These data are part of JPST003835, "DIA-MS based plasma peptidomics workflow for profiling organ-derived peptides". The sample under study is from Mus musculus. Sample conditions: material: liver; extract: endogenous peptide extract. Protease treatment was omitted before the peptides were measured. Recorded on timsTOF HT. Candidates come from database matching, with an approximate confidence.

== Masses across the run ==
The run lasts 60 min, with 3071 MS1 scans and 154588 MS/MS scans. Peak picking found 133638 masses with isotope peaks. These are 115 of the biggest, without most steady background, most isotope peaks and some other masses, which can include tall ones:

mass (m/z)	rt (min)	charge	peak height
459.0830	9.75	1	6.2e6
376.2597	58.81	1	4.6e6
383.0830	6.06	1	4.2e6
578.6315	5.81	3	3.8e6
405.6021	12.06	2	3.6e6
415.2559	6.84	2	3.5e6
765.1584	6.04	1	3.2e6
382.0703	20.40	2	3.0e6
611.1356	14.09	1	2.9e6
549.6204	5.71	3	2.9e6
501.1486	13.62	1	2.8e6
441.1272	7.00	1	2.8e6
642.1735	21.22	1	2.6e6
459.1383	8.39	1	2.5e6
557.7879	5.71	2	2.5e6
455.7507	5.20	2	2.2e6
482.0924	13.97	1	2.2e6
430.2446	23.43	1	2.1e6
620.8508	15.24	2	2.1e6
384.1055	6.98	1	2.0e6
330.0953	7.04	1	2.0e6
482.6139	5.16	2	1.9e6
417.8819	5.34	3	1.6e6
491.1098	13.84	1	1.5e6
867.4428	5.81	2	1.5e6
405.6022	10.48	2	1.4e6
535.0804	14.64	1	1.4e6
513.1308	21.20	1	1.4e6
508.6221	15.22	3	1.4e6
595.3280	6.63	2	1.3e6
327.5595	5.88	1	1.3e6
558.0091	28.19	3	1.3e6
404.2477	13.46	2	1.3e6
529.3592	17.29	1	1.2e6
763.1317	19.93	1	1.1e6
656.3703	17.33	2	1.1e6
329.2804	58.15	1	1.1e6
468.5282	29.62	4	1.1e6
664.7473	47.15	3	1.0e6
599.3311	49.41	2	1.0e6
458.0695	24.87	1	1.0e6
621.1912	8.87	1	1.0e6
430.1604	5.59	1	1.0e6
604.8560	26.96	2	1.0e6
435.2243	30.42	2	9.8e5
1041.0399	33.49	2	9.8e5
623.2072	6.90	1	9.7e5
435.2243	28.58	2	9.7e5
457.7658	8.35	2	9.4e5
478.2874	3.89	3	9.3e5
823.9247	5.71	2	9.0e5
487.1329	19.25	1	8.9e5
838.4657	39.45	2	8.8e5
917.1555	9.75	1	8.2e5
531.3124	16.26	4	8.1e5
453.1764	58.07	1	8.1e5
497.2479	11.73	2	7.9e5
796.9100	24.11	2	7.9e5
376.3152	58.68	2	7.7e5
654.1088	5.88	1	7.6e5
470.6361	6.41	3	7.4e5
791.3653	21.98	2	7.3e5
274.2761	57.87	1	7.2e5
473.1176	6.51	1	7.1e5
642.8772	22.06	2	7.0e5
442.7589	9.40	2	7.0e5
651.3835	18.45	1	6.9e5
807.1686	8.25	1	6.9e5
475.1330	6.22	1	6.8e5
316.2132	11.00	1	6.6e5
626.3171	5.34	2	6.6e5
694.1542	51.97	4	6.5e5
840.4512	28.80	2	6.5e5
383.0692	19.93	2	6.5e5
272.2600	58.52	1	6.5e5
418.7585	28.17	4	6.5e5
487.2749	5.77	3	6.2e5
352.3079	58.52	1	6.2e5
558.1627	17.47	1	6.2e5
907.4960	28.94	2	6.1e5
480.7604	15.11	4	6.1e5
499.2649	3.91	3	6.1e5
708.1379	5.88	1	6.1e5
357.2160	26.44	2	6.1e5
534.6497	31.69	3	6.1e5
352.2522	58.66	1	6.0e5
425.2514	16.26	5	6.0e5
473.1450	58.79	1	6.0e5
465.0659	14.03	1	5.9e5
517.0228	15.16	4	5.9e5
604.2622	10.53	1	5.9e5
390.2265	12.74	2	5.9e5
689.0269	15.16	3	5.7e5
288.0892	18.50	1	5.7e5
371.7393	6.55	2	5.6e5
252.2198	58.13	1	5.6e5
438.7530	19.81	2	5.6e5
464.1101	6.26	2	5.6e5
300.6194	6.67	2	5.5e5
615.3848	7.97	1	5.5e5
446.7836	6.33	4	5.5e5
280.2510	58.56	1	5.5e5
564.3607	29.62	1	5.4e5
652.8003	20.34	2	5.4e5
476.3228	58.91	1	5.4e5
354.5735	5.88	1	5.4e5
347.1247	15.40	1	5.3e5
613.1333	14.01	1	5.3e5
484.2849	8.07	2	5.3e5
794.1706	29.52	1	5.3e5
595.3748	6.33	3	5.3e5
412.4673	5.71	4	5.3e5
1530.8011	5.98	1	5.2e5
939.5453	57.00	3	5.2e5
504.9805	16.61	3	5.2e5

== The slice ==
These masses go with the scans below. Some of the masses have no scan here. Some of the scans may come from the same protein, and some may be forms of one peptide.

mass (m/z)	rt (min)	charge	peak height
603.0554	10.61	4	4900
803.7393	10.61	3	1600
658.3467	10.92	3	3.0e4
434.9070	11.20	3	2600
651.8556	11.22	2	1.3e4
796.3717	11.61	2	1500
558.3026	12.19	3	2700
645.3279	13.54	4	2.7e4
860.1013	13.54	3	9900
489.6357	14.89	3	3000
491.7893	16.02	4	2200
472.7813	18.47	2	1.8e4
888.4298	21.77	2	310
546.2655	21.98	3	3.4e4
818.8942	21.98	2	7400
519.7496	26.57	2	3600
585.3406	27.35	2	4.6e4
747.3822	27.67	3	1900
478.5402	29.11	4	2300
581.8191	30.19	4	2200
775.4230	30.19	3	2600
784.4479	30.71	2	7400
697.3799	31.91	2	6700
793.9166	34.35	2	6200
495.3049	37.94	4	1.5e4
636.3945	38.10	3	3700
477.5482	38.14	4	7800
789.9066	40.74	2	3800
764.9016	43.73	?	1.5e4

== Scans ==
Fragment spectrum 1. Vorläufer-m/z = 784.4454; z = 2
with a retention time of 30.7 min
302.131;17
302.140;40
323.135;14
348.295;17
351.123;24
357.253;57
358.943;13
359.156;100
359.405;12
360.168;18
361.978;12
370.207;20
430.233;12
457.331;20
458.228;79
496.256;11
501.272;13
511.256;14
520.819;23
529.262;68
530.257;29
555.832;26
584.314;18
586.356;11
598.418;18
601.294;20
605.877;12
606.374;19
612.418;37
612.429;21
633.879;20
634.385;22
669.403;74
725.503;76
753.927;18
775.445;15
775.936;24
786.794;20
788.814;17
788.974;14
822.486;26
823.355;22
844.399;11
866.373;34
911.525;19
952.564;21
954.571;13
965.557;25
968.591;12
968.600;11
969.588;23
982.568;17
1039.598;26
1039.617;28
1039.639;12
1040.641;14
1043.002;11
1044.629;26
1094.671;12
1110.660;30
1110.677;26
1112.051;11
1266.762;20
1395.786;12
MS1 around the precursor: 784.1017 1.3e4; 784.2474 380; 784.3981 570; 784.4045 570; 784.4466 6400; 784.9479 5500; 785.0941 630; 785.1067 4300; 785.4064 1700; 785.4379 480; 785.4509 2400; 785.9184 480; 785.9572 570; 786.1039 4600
Best hit: [Acetyl]-STAGVAAQDIRVPLK
Estimated probability: 99%
From: ERBB receptor feedback inhibitor 1 (Errfi1, Q99JZ7)
Marked peaks: 359.156 b4; 458.228 b5; 725.503 y6; 669.403 y13^2+; 529.262 b6; 357.253 y3; 612.418 y5; 1110.660 y10; 1039.617 y9; 555.832 y10^2+; 775.936 parent-17^2+; 634.385 y12^2+ M+1; 370.207 internal-VAAQ; 1266.762 y12; 633.879 y12^2+; 302.131 b3; 775.445 parent-18^2+; 511.256 b6-18; 430.233 a5; 968.591 y8

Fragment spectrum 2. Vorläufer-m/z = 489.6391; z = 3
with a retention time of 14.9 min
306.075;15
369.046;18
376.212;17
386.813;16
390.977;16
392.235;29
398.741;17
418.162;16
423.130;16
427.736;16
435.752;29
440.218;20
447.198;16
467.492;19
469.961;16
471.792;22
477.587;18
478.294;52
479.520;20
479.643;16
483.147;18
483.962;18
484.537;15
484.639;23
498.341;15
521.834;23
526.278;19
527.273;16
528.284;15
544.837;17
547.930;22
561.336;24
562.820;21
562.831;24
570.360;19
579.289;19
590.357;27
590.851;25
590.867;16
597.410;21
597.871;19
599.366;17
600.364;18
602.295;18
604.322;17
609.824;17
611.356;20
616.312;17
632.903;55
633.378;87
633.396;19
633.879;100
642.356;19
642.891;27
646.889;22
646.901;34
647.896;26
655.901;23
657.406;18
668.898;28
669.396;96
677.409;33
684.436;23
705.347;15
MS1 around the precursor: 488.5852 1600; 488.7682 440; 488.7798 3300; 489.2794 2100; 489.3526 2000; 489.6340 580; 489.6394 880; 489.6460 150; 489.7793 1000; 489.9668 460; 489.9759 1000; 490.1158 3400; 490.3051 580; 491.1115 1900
Best hit: LAAQSRRSVPLLR
Estimated probability: 98%
From: FAST kinase domain-containing protein 4 (Tbrg4, Q91YM4)
Marked peaks: 633.879 y11-17^2+ M+1; 633.378 y11-17^2+; 677.409 y12^2+; 435.752 b8^2+; 392.235 b7^2+; 668.898 y12-17^2+; 590.357 b11^2+; 684.436 y6; 646.889 b12^2+; 597.410 y5; 483.962 parent-17^3+; 498.341 y4

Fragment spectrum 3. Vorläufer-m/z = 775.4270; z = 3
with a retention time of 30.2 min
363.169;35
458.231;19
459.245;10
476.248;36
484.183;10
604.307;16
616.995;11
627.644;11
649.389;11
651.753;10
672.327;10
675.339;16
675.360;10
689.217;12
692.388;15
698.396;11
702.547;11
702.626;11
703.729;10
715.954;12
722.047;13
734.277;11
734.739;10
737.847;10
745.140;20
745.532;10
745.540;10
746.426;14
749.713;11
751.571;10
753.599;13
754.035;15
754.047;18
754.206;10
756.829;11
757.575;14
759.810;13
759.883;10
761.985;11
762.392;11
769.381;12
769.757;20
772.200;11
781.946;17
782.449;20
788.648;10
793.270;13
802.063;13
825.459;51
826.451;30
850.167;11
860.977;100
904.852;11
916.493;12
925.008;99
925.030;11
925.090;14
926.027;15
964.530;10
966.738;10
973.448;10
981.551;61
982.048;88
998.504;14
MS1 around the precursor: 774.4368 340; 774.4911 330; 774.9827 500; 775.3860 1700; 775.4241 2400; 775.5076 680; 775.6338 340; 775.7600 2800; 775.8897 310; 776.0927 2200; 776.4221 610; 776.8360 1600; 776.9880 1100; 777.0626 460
Best hit: SAGFLQASASDVVVVHGRRTPIG
Estimated probability: 90%
From: 3-ketoacyl-CoA thiolase B, peroxisomal (Acaa1b, Q8VCH0)
Marked peaks: 860.977 y17^2+; 925.008 y18^2+; 982.048 y19^2+ M+1; 981.551 y19^2+; 825.459 y16^2+; 476.248 b5; 363.169 b4; 782.449 y15^2+ M+1; 769.757 parent-17^3+; 458.231 b5-18; 781.946 y15^2+; 604.307 b6; 675.339 b7; 746.426 y14^2+; 916.493 y18-17^2+; 762.392 b8; 703.729 y20^3+

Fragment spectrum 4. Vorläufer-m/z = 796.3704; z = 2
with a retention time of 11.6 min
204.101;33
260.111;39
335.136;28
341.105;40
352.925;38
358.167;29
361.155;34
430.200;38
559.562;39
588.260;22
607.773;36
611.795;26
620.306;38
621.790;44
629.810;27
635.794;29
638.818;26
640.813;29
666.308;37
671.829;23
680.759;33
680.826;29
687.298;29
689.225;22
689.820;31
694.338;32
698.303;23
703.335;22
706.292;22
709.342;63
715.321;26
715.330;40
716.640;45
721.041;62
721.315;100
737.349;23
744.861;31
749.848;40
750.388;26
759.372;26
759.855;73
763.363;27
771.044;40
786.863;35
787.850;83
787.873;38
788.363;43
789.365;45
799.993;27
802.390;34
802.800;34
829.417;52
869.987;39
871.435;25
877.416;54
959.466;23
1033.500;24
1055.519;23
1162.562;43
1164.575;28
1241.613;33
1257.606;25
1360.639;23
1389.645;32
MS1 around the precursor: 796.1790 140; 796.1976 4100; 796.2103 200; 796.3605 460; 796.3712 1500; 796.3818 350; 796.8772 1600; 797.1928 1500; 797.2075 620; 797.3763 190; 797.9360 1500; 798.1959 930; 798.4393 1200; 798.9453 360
Best hit: VSQDEGVRPSTTMQG
Estimated probability: 99%
From: 3-ketoacyl-CoA thiolase B, peroxisomal (Acaa1b, Q8VCH0) (or a close relative)
Marked peaks: 721.315 y7; 787.850 parent-17^2+; 877.416 y8; 1162.562 y11; 715.330 b7; 749.848 b14-18^2+; 430.200 b4; 620.306 b12-18^2+; 361.155 internal-TMQ; 204.101 y2; 335.136 y3; 1257.606 b12; 871.435 b8; 1033.500 y10; 698.303 b7-17; 1055.519 b10; 959.466 y9-17; 703.335 y13^2+

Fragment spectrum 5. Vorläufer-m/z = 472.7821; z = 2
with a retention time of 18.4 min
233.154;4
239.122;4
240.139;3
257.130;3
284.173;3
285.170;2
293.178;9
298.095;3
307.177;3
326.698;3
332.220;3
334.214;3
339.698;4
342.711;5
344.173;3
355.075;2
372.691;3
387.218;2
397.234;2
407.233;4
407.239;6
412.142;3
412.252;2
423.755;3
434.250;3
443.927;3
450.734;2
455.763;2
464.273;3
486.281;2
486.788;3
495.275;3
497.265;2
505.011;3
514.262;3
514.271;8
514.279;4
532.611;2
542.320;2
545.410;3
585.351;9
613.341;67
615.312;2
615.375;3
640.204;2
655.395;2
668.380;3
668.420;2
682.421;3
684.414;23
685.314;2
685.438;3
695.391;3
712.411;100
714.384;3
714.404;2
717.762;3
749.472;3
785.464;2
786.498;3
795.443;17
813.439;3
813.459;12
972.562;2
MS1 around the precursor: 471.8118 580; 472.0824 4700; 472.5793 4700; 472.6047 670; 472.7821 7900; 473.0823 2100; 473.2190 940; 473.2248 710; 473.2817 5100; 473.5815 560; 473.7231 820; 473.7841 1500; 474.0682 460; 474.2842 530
Best hit: TGARQVVTL
Estimated probability: 99%
From: 3-ketoacyl-CoA thiolase B, peroxisomal (Acaa1b, Q8VCH0) (or a close relative)
Marked peaks: 712.411 b7; 613.341 b6; 684.414 a7; 795.443 b8-18; 813.459 b8; 585.351 a6; 514.271 b5; 233.154 y2; 407.233 b8^2+; 695.391 b7-17; 464.273 parent-17^2+; 307.177 b6^2+; 332.220 y3; 786.498 y7; 542.320 y5-17; 285.170 internal-RQ; 785.464 a8; 486.281 a5

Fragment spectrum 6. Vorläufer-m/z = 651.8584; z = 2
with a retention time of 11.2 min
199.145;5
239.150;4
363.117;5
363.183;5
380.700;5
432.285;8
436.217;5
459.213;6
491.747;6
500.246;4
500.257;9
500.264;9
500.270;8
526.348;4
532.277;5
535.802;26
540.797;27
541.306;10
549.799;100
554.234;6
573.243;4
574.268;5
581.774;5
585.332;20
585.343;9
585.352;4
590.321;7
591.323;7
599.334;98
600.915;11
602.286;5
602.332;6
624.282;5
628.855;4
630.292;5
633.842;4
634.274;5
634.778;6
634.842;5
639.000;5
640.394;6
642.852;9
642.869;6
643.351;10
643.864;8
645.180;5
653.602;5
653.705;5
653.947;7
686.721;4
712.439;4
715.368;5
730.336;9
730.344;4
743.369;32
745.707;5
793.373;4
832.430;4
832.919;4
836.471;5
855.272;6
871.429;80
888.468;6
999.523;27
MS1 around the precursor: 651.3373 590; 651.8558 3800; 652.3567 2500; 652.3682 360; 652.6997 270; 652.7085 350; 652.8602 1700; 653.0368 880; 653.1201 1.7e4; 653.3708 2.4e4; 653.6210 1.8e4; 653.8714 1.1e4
Best hit: ARSEEGLQKVVS
Estimated probability: 99%
From: 11-beta-hydroxysteroid dehydrogenase 1 (Hsd11b1, P50172)
Marked peaks: 549.799 b10^2+; 599.334 b11^2+; 871.429 b8; 743.369 b7; 540.797 b10-18^2+; 999.523 b9; 643.351 parent-18^2+ M+1; 642.852 parent-18^2+; 500.264 b9^2+; 432.285 y4; 491.747 b9-17^2+; 436.217 b8^2+; 363.183 b7-18^2+; 199.145 internal-VV; 712.439 y7-18

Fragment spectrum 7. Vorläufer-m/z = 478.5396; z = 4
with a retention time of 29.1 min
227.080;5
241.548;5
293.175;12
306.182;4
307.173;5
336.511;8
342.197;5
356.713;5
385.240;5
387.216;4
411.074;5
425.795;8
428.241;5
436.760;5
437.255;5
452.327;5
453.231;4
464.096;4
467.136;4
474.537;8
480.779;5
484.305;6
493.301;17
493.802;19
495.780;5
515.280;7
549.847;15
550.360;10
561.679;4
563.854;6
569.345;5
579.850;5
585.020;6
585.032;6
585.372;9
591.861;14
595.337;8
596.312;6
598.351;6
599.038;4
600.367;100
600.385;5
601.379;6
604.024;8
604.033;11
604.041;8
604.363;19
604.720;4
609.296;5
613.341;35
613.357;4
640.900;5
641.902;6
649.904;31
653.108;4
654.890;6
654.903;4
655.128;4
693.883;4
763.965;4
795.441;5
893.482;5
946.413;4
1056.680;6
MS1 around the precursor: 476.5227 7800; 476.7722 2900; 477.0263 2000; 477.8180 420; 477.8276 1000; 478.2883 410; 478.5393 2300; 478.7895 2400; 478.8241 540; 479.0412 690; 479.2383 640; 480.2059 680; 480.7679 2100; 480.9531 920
Best hit: TGARQVVTLLNELKRRG
Estimated probability: 90%
From: 3-ketoacyl-CoA thiolase B, peroxisomal (Acaa1b, Q8VCH0) (or a close relative)
Marked peaks: 600.367 y10^2+; 613.341 b6; 649.904 y11^2+; 604.363 y16^3+ M+1; 493.802 y8^2+ M+1; 493.301 y8^2+; 549.847 y9^2+; 591.861 y10-17^2+; 604.033 y16^3+; 595.337 b6-18; 596.312 b6-17; 585.020 y15^3+; 428.241 y7-17^2+; 436.760 y7^2+; 795.441 b8-18; 640.900 y11-18^2+; 307.173 b6^2+; 356.713 b7^2+

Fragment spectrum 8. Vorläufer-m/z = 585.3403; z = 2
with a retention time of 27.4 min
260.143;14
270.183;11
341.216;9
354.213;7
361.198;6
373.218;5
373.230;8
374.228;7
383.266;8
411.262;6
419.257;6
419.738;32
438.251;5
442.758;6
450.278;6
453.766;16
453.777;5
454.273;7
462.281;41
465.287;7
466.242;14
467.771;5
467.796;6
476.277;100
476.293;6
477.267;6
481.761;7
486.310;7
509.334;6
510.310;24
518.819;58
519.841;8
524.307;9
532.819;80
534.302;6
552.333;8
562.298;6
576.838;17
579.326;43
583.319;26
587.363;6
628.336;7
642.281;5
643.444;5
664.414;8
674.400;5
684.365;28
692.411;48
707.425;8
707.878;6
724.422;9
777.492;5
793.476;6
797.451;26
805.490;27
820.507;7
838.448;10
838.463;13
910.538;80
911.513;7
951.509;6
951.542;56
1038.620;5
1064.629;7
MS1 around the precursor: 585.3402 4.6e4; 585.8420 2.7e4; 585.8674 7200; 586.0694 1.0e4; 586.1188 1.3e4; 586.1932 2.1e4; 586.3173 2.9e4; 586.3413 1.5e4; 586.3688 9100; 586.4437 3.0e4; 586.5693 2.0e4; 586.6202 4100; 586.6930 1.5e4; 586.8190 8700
Best hit: MKLLTHNLLS
Estimated probability: 99%
From: Multifunctional methyltransferase subunit TRM112-like protein (Trmt112, Q9DCG9)
Marked peaks: 476.277 b8^2+; 910.538 y8; 532.819 b9^2+; 951.542 b8; 419.738 b7^2+; 684.365 y6; 797.451 y7; 583.319 y5; 260.143 b2; 466.242 internal-LTHN; 838.463 b7; 524.307 b9-17^2+; 341.216 internal-NLL; 724.422 b6; 373.230 b3; 1064.629 b9; 486.310 b4; 587.363 b5; 1038.620 y9; 467.771 b8-17^2+

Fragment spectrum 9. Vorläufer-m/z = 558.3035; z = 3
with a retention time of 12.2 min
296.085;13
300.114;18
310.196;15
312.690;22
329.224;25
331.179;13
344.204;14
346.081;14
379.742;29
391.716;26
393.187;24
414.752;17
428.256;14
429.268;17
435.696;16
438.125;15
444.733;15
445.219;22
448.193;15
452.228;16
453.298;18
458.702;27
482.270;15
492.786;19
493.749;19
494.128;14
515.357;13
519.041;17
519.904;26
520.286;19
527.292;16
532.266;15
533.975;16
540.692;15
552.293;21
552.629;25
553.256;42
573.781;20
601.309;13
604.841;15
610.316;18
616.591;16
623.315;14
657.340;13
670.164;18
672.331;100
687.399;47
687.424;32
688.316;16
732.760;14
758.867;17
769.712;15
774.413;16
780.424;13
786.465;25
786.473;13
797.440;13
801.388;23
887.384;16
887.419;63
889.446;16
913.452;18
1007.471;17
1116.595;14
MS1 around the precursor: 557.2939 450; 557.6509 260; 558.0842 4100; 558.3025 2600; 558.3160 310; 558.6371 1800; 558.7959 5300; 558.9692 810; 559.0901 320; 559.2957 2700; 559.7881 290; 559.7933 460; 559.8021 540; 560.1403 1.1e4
Best hit: DKKTITVSQDEGVRP
Estimated probability: 90%
From: 3-ketoacyl-CoA thiolase B, peroxisomal (Acaa1b, Q8VCH0) (or a close relative)
Marked peaks: 672.331 y6; 887.419 y8; 687.399 b6; 552.629 parent-17^3+; 552.293 parent-18^3+; 493.749 y9^2+; 435.696 y8-17^2+; 344.204 b6^2+; 428.256 y4; 623.315 b11^2+; 1116.595 b10; 786.473 b7

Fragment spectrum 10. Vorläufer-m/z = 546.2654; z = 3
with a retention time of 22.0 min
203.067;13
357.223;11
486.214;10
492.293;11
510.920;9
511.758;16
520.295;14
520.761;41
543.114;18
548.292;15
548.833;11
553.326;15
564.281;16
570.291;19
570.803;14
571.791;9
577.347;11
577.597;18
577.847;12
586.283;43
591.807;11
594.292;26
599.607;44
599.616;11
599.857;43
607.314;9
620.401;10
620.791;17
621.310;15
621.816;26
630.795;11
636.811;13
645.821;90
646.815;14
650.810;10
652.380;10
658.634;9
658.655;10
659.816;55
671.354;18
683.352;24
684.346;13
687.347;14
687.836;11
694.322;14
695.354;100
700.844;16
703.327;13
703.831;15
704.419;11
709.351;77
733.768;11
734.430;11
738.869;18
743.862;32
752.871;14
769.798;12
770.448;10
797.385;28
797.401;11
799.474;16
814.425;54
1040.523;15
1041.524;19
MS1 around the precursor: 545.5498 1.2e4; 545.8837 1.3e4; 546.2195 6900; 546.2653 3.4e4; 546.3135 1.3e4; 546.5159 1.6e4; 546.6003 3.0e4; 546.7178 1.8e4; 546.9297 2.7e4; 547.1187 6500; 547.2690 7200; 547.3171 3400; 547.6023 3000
Best hit: SLRYYNKDMFVSN
Estimated probability: 99%
From: 11-beta-hydroxysteroid dehydrogenase 1 (Hsd11b1, P50172)
Marked peaks: 709.351 b11^2+; 659.816 b10^2+; 586.283 b9^2+; 520.761 b8^2+; 743.862 b12-18^2+; 683.352 b5; 1041.524 b8 M+1; 700.844 b11-17^2+; 511.758 b8-18^2+; 1040.523 b8; 752.871 b12^2+; 520.295 b4; 203.067 y2-17; 357.223 b3; 797.401 b6; 492.293 a4; 650.810 b10-18^2+

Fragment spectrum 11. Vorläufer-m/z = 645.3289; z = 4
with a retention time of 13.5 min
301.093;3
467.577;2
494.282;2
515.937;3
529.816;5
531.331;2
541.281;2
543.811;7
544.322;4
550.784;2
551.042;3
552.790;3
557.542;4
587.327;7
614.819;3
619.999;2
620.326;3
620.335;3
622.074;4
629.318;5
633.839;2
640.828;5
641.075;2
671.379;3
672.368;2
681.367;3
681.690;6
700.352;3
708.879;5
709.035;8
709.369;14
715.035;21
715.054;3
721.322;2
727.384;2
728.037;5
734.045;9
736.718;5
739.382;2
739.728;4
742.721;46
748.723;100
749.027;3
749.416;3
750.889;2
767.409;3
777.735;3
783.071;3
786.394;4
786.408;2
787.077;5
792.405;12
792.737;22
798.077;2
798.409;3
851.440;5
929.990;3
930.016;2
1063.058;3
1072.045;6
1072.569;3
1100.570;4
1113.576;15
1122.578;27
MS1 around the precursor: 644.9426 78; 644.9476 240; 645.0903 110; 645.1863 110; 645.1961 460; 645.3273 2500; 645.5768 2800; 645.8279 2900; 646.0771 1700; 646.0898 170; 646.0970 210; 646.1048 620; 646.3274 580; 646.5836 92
Best hit: DKGDKKTITVSQDEGVRPSTTMQG
Estimated probability: 99%
From: 3-ketoacyl-CoA thiolase B, peroxisomal (Acaa1b, Q8VCH0) (or a close relative)
Marked peaks: 748.723 b21^3+; 1122.578 b21^2+; 792.737 b22^3+ M+1; 715.035 b20^3+; 1113.576 b21-18^2+; 792.405 b22^3+; 543.811 b10^2+; 587.327 b11^2+; 1072.045 b20^2+; 851.440 b16^2+; 708.879 b13^2+; 640.828 parent-18^4+; 515.937 b14^3+; 700.352 b13-17^2+; 620.335 b17^3+ M+1; 681.367 b19^3+; 1063.058 b20-18^2+; 494.282 b9^2+; 672.368 b6; 721.322 y7; 619.999 b17^3+; 641.075 parent-17^4+

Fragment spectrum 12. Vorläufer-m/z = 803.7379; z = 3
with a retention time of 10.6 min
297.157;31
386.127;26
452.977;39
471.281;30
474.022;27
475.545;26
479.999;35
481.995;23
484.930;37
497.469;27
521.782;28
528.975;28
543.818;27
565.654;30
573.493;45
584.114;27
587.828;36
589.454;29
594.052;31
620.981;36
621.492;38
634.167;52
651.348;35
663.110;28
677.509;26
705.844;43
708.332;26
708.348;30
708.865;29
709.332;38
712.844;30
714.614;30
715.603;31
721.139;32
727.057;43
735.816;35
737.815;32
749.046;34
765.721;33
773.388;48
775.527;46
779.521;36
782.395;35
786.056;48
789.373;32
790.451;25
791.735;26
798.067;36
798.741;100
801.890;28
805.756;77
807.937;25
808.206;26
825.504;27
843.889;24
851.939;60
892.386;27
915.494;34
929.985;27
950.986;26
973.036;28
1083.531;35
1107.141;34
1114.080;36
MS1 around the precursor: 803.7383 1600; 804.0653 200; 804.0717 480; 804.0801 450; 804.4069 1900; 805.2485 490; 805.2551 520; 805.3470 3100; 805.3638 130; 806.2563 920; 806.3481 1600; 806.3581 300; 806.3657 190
Best hit: DKGDKKTITVSQDEGVRPSTTM[Oxidation]
Estimated probability: 90%
From: 3-ketoacyl-CoA thiolase B, peroxisomal (Acaa1b, Q8VCH0) (or a close relative)
Marked peaks: 773.388 b14^2+; 798.067 parent-17^3+; 1114.080 b21-17^2+; 782.395 parent-64^3+; 651.348 b12^2+; 1083.531 y20^2+; 789.373 y7-18; 708.865 b13^2+; 801.890 b15^2+; 543.818 b10^2+; 708.332 y6

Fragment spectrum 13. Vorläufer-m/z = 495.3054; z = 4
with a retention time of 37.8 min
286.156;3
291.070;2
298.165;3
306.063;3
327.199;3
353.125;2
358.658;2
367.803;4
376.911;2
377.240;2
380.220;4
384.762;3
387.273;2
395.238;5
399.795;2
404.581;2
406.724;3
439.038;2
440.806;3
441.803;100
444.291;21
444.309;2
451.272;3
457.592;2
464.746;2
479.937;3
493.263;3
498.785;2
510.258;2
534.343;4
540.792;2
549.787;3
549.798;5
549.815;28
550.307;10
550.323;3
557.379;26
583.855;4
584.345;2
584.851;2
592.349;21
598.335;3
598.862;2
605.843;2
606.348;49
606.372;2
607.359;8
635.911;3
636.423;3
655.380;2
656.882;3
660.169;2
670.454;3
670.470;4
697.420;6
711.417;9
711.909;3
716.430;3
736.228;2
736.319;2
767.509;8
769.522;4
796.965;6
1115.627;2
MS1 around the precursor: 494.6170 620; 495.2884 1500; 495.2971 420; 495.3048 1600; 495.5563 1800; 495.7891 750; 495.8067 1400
Best hit: ARRSKAEELGLPILGVLR
Estimated probability: 90%
From: 3-ketoacyl-CoA thiolase B, peroxisomal (Acaa1b, Q8VCH0) (or a close relative)
Marked peaks: 606.348 b11^2+; 557.379 y5; 444.291 y4; 711.417 b13^2+; 767.509 y7; 549.798 b10^2+; 440.806 y8^2+; 327.199 b6-17^2+; 670.454 y6; 387.273 y3; 584.345 y16^3+; 540.792 b10-18^2+; 464.746 b8^2+

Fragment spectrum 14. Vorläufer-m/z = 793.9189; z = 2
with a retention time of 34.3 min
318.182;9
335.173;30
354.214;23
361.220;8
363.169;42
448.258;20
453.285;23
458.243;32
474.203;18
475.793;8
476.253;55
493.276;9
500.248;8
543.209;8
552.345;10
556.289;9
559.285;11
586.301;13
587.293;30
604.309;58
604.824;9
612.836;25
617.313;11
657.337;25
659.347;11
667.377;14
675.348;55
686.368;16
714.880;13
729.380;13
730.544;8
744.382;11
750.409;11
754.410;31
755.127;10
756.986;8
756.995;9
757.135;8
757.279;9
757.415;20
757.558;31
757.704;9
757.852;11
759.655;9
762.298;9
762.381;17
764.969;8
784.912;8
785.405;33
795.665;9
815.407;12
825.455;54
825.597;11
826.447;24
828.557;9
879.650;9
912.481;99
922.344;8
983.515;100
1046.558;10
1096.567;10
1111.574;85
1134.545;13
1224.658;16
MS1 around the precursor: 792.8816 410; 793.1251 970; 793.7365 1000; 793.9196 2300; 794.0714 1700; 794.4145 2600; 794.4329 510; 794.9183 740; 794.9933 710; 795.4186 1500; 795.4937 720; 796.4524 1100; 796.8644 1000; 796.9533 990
Against scan 3, this peptide measures about 737.44 Da lighter. The peaks in common include scan 3's b4, b5, b6, b7 and b8. Moved by the same mass, divided by the ion's charge: that scan's y18^2+ to 556.289 (y11^2+ here), y19^2+ to 612.836 (y12^2+ here).
Best hit: SAGFLQASASDVVVVH
Estimated probability: 99%
From: 3-ketoacyl-CoA thiolase B, peroxisomal (Acaa1b, Q8VCH0)
Marked peaks: 983.515 y10; 912.481 y9; 1111.574 y11; 604.309 b6; 675.348 b7; 476.253 b5; 825.455 y8; 363.169 b4; 785.405 parent-17^2+; 458.243 b5-18; 754.410 y7; 587.293 b6-17; 335.173 a4; 657.337 b7-18; 612.836 y12^2+; 354.214 y3; 453.285 y4; 448.258 a5; 762.381 b8; 1224.658 y12; 686.368 y13^2+; 667.377 y6; 714.880 y14^2+; 1134.545 b12; 586.301 b6-18; 815.407 b9-18; 750.409 y15^2+; 552.345 y5; 556.289 y11^2+; 318.182 internal-GFL; 784.912 parent-18^2+

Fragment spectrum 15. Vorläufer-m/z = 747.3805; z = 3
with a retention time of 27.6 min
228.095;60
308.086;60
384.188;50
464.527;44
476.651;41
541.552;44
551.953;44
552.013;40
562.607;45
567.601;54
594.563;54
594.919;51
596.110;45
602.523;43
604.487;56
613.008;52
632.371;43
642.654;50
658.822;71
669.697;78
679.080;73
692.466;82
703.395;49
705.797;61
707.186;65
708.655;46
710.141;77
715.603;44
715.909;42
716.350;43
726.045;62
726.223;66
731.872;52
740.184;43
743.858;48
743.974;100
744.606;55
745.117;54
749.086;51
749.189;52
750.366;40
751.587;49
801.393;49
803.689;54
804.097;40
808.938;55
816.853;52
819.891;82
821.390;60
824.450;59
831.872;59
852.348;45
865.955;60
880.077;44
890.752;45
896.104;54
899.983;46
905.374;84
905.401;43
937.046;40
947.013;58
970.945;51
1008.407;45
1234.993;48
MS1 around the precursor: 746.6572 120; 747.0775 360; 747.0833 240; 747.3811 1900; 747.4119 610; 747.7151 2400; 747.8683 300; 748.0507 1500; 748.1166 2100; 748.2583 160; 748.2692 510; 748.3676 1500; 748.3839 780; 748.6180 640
Best hit: unidentified

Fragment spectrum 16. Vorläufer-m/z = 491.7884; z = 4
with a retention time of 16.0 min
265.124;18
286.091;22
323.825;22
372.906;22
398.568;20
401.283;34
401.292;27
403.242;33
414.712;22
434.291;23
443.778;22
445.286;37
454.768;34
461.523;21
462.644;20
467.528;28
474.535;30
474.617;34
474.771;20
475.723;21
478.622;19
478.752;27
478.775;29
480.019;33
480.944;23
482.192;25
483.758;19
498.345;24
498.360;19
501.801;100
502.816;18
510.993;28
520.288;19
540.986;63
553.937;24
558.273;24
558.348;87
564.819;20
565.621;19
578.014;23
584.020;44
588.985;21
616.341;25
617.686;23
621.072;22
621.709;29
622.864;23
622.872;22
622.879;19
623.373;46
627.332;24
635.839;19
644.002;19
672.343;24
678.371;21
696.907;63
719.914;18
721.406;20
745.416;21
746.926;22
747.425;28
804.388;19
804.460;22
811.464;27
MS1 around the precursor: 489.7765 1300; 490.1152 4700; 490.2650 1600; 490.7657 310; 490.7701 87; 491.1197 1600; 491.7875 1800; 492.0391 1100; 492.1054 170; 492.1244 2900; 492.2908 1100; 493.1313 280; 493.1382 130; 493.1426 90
Best hit: SQKKTFEINPRHPLIR
Estimated probability: 90%
From: Endoplasmin (Hsp90b1, P08113)
Marked peaks: 501.801 y8^2+; 558.348 y9^2+; 540.986 y13^3+; 401.283 y3; 747.425 y12^2+ M+1; 498.345 y4; 622.864 y10^2+; 746.926 y12^2+

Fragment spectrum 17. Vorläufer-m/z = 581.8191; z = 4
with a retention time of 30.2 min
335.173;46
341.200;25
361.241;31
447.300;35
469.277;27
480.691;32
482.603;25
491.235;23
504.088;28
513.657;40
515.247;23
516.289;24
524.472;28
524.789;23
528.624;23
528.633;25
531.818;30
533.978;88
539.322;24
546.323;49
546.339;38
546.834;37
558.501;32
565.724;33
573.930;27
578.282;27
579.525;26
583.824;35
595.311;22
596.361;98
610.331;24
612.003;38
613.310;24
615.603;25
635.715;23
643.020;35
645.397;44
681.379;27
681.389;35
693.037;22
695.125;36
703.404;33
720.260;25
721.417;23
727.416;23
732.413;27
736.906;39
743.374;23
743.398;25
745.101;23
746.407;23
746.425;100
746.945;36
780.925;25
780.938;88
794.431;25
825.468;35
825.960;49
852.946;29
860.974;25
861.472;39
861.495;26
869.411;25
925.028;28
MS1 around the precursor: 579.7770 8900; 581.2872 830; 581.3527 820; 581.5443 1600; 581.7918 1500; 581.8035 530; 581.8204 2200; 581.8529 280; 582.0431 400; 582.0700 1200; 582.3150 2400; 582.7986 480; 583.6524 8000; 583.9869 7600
The same neutral mass as scan 3, in a different charge state and at about the same time. The peaks in common include scan 3's y14^2+, y16^2+ and y17^2+.
Best hit: SAGFLQASASDVVVVHGRRTPIG
Estimated probability: 90%
From: 3-ketoacyl-CoA thiolase B, peroxisomal (Acaa1b, Q8VCH0)
Marked peaks: 746.425 y14^2+; 546.323 y10^2+; 645.397 y12^2+; 861.472 y17^2+ M+1; 825.468 y16^2+; 860.974 y17^2+; 746.407 y22^3+

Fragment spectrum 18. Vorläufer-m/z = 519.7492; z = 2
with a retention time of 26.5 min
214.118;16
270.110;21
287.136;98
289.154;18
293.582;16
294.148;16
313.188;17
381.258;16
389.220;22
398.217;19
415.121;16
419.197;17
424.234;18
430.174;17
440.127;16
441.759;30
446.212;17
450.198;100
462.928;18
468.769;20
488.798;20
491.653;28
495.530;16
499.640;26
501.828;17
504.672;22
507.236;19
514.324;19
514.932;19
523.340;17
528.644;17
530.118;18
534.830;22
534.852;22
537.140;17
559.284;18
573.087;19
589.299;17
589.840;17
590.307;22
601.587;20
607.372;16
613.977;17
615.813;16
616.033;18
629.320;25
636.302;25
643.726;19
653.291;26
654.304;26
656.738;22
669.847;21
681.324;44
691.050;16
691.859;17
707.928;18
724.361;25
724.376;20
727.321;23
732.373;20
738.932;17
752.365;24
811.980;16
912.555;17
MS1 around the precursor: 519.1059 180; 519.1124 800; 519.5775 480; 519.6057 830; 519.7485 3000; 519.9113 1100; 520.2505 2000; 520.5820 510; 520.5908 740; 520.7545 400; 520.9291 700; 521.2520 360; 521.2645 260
Best hit: AAAVFEYPGN
Estimated probability: 90%
From: 3-ketoacyl-CoA thiolase B, peroxisomal (Acaa1b, Q8VCH0) (or a close relative)
Marked peaks: 450.198 y4; 287.136 y3; 752.365 b7; 389.220 internal-AAVF; 270.110 y3-17; 313.188 b4; 589.299 b6; 214.118 b3

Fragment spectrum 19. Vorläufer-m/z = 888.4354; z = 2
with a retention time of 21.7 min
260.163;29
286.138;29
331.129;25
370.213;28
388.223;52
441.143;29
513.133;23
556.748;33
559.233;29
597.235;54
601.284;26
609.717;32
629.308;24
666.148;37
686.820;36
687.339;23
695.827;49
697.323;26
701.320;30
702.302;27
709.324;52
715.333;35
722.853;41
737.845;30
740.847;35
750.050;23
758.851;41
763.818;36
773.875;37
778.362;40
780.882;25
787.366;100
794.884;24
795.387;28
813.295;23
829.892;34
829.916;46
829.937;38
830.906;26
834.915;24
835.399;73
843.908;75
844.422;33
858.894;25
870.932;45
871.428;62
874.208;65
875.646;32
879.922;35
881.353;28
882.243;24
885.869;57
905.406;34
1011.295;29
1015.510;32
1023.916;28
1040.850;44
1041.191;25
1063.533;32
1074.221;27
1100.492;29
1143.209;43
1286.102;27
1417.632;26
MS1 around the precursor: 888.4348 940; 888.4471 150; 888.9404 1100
Against scan 4, the neutral mass is about 184.13 Da heavier. Shared peaks include that scan's b7 and b8. Shifted by that mass, divided by the ion's charge: that scan's y2 to 388.223 (y4 here), y13^2+ to 795.387 (y15^2+ here).
Best hit: VSQDEGVRPSTTMQGLA
Estimated probability: 99%
From: 3-ketoacyl-CoA thiolase B, peroxisomal (Acaa1b, Q8VCH0) (or a close relative)
Marked peaks: 787.366 b15^2+; 843.908 b16^2+; 835.399 b16-17^2+; 871.428 b8; 388.223 y4; 722.853 y14-17^2+; 758.851 b14^2+; 778.362 b15-18^2+; 715.333 b7; 879.922 parent-17^2+; 829.892 y16-18^2+; 559.233 b5; 260.163 y3; 286.138 internal-EGV; 795.387 y15^2+; 697.323 b7-18; 629.308 b12^2+; 834.915 b16-18^2+

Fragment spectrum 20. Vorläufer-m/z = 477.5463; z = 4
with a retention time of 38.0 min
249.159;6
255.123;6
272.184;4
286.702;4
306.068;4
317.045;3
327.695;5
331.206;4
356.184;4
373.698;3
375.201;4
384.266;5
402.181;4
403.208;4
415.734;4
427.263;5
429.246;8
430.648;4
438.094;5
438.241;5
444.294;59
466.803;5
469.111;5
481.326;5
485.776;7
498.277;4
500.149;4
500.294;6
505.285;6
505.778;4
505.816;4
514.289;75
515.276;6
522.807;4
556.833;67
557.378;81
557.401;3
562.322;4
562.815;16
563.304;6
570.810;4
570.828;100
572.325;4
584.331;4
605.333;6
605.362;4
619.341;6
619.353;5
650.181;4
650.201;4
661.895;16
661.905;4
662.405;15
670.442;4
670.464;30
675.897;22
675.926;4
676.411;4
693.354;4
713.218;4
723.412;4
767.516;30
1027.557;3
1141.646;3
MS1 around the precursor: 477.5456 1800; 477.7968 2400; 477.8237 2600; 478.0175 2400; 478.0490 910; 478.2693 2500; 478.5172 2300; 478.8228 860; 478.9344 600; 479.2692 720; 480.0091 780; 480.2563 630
Relative to scan 13, the neutral mass is about 71.04 Da lighter. The peaks in common include scan 13's y4, y5, y6 and y7. Moved by the same mass, divided by the ion's charge: that scan's b10^2+ to 514.289 (b9^2+ here), b11^2+ to 570.828 (b10^2+ here), b13^2+ to 675.897 (b12^2+ here).
Best hit: RRSKAEELGLPILGVLR
Estimated probability: 90%
From: 3-ketoacyl-CoA thiolase B, peroxisomal (Acaa1b, Q8VCH0) (or a close relative)
Marked peaks: 570.828 b10^2+; 557.378 y5; 514.289 b9^2+; 444.294 y4; 767.516 y7; 670.464 y6; 675.897 b12^2+; 485.776 b8^2+; 505.285 b9-18^2+; 619.353 b11^2+; 427.263 y4-17; 505.778 b9-17^2+; 1027.557 b9

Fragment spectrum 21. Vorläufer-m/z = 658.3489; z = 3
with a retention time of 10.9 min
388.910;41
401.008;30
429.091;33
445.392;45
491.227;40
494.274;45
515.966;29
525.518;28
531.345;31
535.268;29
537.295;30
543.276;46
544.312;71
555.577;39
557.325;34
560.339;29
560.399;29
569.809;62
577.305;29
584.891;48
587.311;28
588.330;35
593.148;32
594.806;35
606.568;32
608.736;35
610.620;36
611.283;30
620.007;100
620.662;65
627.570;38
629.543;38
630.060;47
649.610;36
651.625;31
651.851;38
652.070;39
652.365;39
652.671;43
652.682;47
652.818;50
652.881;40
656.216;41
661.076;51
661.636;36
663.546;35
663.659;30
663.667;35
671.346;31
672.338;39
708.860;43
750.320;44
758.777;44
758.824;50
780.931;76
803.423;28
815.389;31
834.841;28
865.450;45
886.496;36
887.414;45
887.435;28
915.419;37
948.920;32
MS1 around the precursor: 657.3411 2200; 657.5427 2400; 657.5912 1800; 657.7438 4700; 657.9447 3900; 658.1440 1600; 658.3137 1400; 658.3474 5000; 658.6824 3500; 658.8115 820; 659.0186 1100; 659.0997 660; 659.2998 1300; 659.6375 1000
Best hit: DKGDKKTITVSQDEGVRP
Estimated probability: 90%
From: 3-ketoacyl-CoA thiolase B, peroxisomal (Acaa1b, Q8VCH0) (or a close relative)
Marked peaks: 865.450 y16^2+; 887.414 y8; 494.274 b9^2+; 652.671 parent-17^3+; 708.860 b13^2+; 886.496 b8; 535.268 y10-18^2+; 577.305 y16^3+

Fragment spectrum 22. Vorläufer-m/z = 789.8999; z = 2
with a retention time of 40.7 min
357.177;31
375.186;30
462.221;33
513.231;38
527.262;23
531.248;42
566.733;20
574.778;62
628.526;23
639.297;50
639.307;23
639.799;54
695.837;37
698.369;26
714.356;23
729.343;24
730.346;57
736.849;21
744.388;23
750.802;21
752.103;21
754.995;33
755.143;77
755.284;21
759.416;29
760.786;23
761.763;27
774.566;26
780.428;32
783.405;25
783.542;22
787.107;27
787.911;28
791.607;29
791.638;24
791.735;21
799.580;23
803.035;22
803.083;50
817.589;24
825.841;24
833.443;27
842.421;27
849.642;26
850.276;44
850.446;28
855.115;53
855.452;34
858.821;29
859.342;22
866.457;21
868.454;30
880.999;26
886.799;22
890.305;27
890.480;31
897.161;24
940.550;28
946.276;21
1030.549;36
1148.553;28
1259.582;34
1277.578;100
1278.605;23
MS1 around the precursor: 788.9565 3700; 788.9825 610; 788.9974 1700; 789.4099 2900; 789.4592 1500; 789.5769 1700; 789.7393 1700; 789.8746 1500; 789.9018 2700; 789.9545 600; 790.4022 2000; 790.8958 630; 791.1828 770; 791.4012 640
Best hit: TSSVSSPSSGSLAELLG
Estimated probability: 90%
From: FAST kinase domain-containing protein 4 (Tbrg4, Q91YM4)
Marked peaks: 1277.578 b14; 531.248 b6-18; 1030.549 y11; 1259.582 b14-18; 462.221 b5; 357.177 b4-18; 375.186 b4; 759.416 y8; 1148.553 b13

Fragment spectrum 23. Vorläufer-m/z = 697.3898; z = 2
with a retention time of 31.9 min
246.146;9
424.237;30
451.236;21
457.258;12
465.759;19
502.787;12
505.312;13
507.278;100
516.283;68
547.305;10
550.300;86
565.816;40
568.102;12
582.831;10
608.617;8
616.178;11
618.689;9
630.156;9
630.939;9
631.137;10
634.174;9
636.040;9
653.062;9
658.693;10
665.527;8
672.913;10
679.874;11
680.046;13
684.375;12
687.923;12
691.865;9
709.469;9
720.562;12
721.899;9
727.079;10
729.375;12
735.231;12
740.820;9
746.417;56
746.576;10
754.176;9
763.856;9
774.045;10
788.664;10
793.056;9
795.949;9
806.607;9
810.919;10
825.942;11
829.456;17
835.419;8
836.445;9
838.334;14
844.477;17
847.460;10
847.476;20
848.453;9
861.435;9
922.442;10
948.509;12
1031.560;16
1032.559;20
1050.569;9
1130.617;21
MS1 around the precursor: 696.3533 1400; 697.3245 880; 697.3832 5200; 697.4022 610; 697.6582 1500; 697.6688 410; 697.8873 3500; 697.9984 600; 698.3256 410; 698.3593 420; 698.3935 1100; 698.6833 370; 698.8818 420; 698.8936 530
Best hit: HAEIVPVTTTVLN
Estimated probability: 99%
From: 3-ketoacyl-CoA thiolase B, peroxisomal (Acaa1b, Q8VCH0)
Marked peaks: 550.300 b5; 516.283 b10-18^2+; 746.417 b7; 565.816 b11-18^2+; 424.237 b8^2+; 451.236 b4; 1130.617 b11-18; 1032.559 b10-18 M+1; 465.759 b9-18^2+; 844.477 y8; 829.456 b8-18; 1031.560 b10-18; 948.509 b9; 847.460 b8; 547.305 y5; 246.146 y2

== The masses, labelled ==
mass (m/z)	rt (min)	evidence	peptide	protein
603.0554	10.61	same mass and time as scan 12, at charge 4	DKGDKKTITVSQDEGVRPSTTM[Oxidation]	Acaa1b (or a close relative)
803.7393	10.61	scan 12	DKGDKKTITVSQDEGVRPSTTM[Oxidation]	Acaa1b (or a close relative)
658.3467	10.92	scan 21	DKGDKKTITVSQDEGVRP	Acaa1b (or a close relative)
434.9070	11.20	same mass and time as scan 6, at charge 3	ARSEEGLQKVVS	Hsd11b1
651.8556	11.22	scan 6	ARSEEGLQKVVS	Hsd11b1
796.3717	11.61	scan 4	VSQDEGVRPSTTMQG	Acaa1b (or a close relative)
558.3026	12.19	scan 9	DKKTITVSQDEGVRP	Acaa1b (or a close relative)
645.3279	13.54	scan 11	DKGDKKTITVSQDEGVRPSTTMQG	Acaa1b (or a close relative)
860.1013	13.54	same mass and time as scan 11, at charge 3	DKGDKKTITVSQDEGVRPSTTMQG	Acaa1b (or a close relative)
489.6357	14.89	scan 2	LAAQSRRSVPLLR	Tbrg4
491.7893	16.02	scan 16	SQKKTFEINPRHPLIR	Hsp90b1
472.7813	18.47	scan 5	TGARQVVTL	Acaa1b (or a close relative)
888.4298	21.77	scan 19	VSQDEGVRPSTTMQGLA	Acaa1b (or a close relative)
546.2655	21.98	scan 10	SLRYYNKDMFVSN	Hsd11b1
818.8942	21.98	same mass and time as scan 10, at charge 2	SLRYYNKDMFVSN	Hsd11b1
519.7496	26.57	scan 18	AAAVFEYPGN	Acaa1b (or a close relative)
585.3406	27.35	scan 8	MKLLTHNLLS	Trmt112
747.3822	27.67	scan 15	unlabelled	-
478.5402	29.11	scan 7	TGARQVVTLLNELKRRG	Acaa1b (or a close relative)
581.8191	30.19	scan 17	SAGFLQASASDVVVVHGRRTPIG	Acaa1b
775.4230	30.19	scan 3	SAGFLQASASDVVVVHGRRTPIG	Acaa1b
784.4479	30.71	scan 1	[Acetyl]-STAGVAAQDIRVPLK	Errfi1
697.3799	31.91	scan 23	HAEIVPVTTTVLN	Acaa1b
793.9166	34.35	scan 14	SAGFLQASASDVVVVH	Acaa1b
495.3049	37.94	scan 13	ARRSKAEELGLPILGVLR	Acaa1b (or a close relative)
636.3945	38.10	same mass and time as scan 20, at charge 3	RRSKAEELGLPILGVLR	Acaa1b (or a close relative)
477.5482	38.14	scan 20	RRSKAEELGLPILGVLR	Acaa1b (or a close relative)
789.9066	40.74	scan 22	TSSVSSPSSGSLAELLG	Tbrg4
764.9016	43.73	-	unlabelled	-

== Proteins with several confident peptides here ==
- Scans 2 and 22: 2 peptides of FAST kinase domain-containing protein 4 (Tbrg4, Q91YM4). These scans cover residues 40-56 and 263-275 of its 630 residues.
- Scans 3, 4, 5, 7, 9, 11, 12, 13, 14, 17, 18, 19, 20, 21 and 23: 14 peptides of 3-ketoacyl-CoA thiolase B, peroxisomal (Acaa1b, Q8VCH0). These scans cover residues 27-49, 220-258, 288-305, 382-398 and 415-424 of its 424 residues. 11 of the peptides could also come from a close relative.
- Scans 6 and 10: 2 peptides of 11-beta-hydroxysteroid dehydrogenase 1 (Hsd11b1, P50172). These scans cover residues 65-76 and 280-292 of its 292 residues.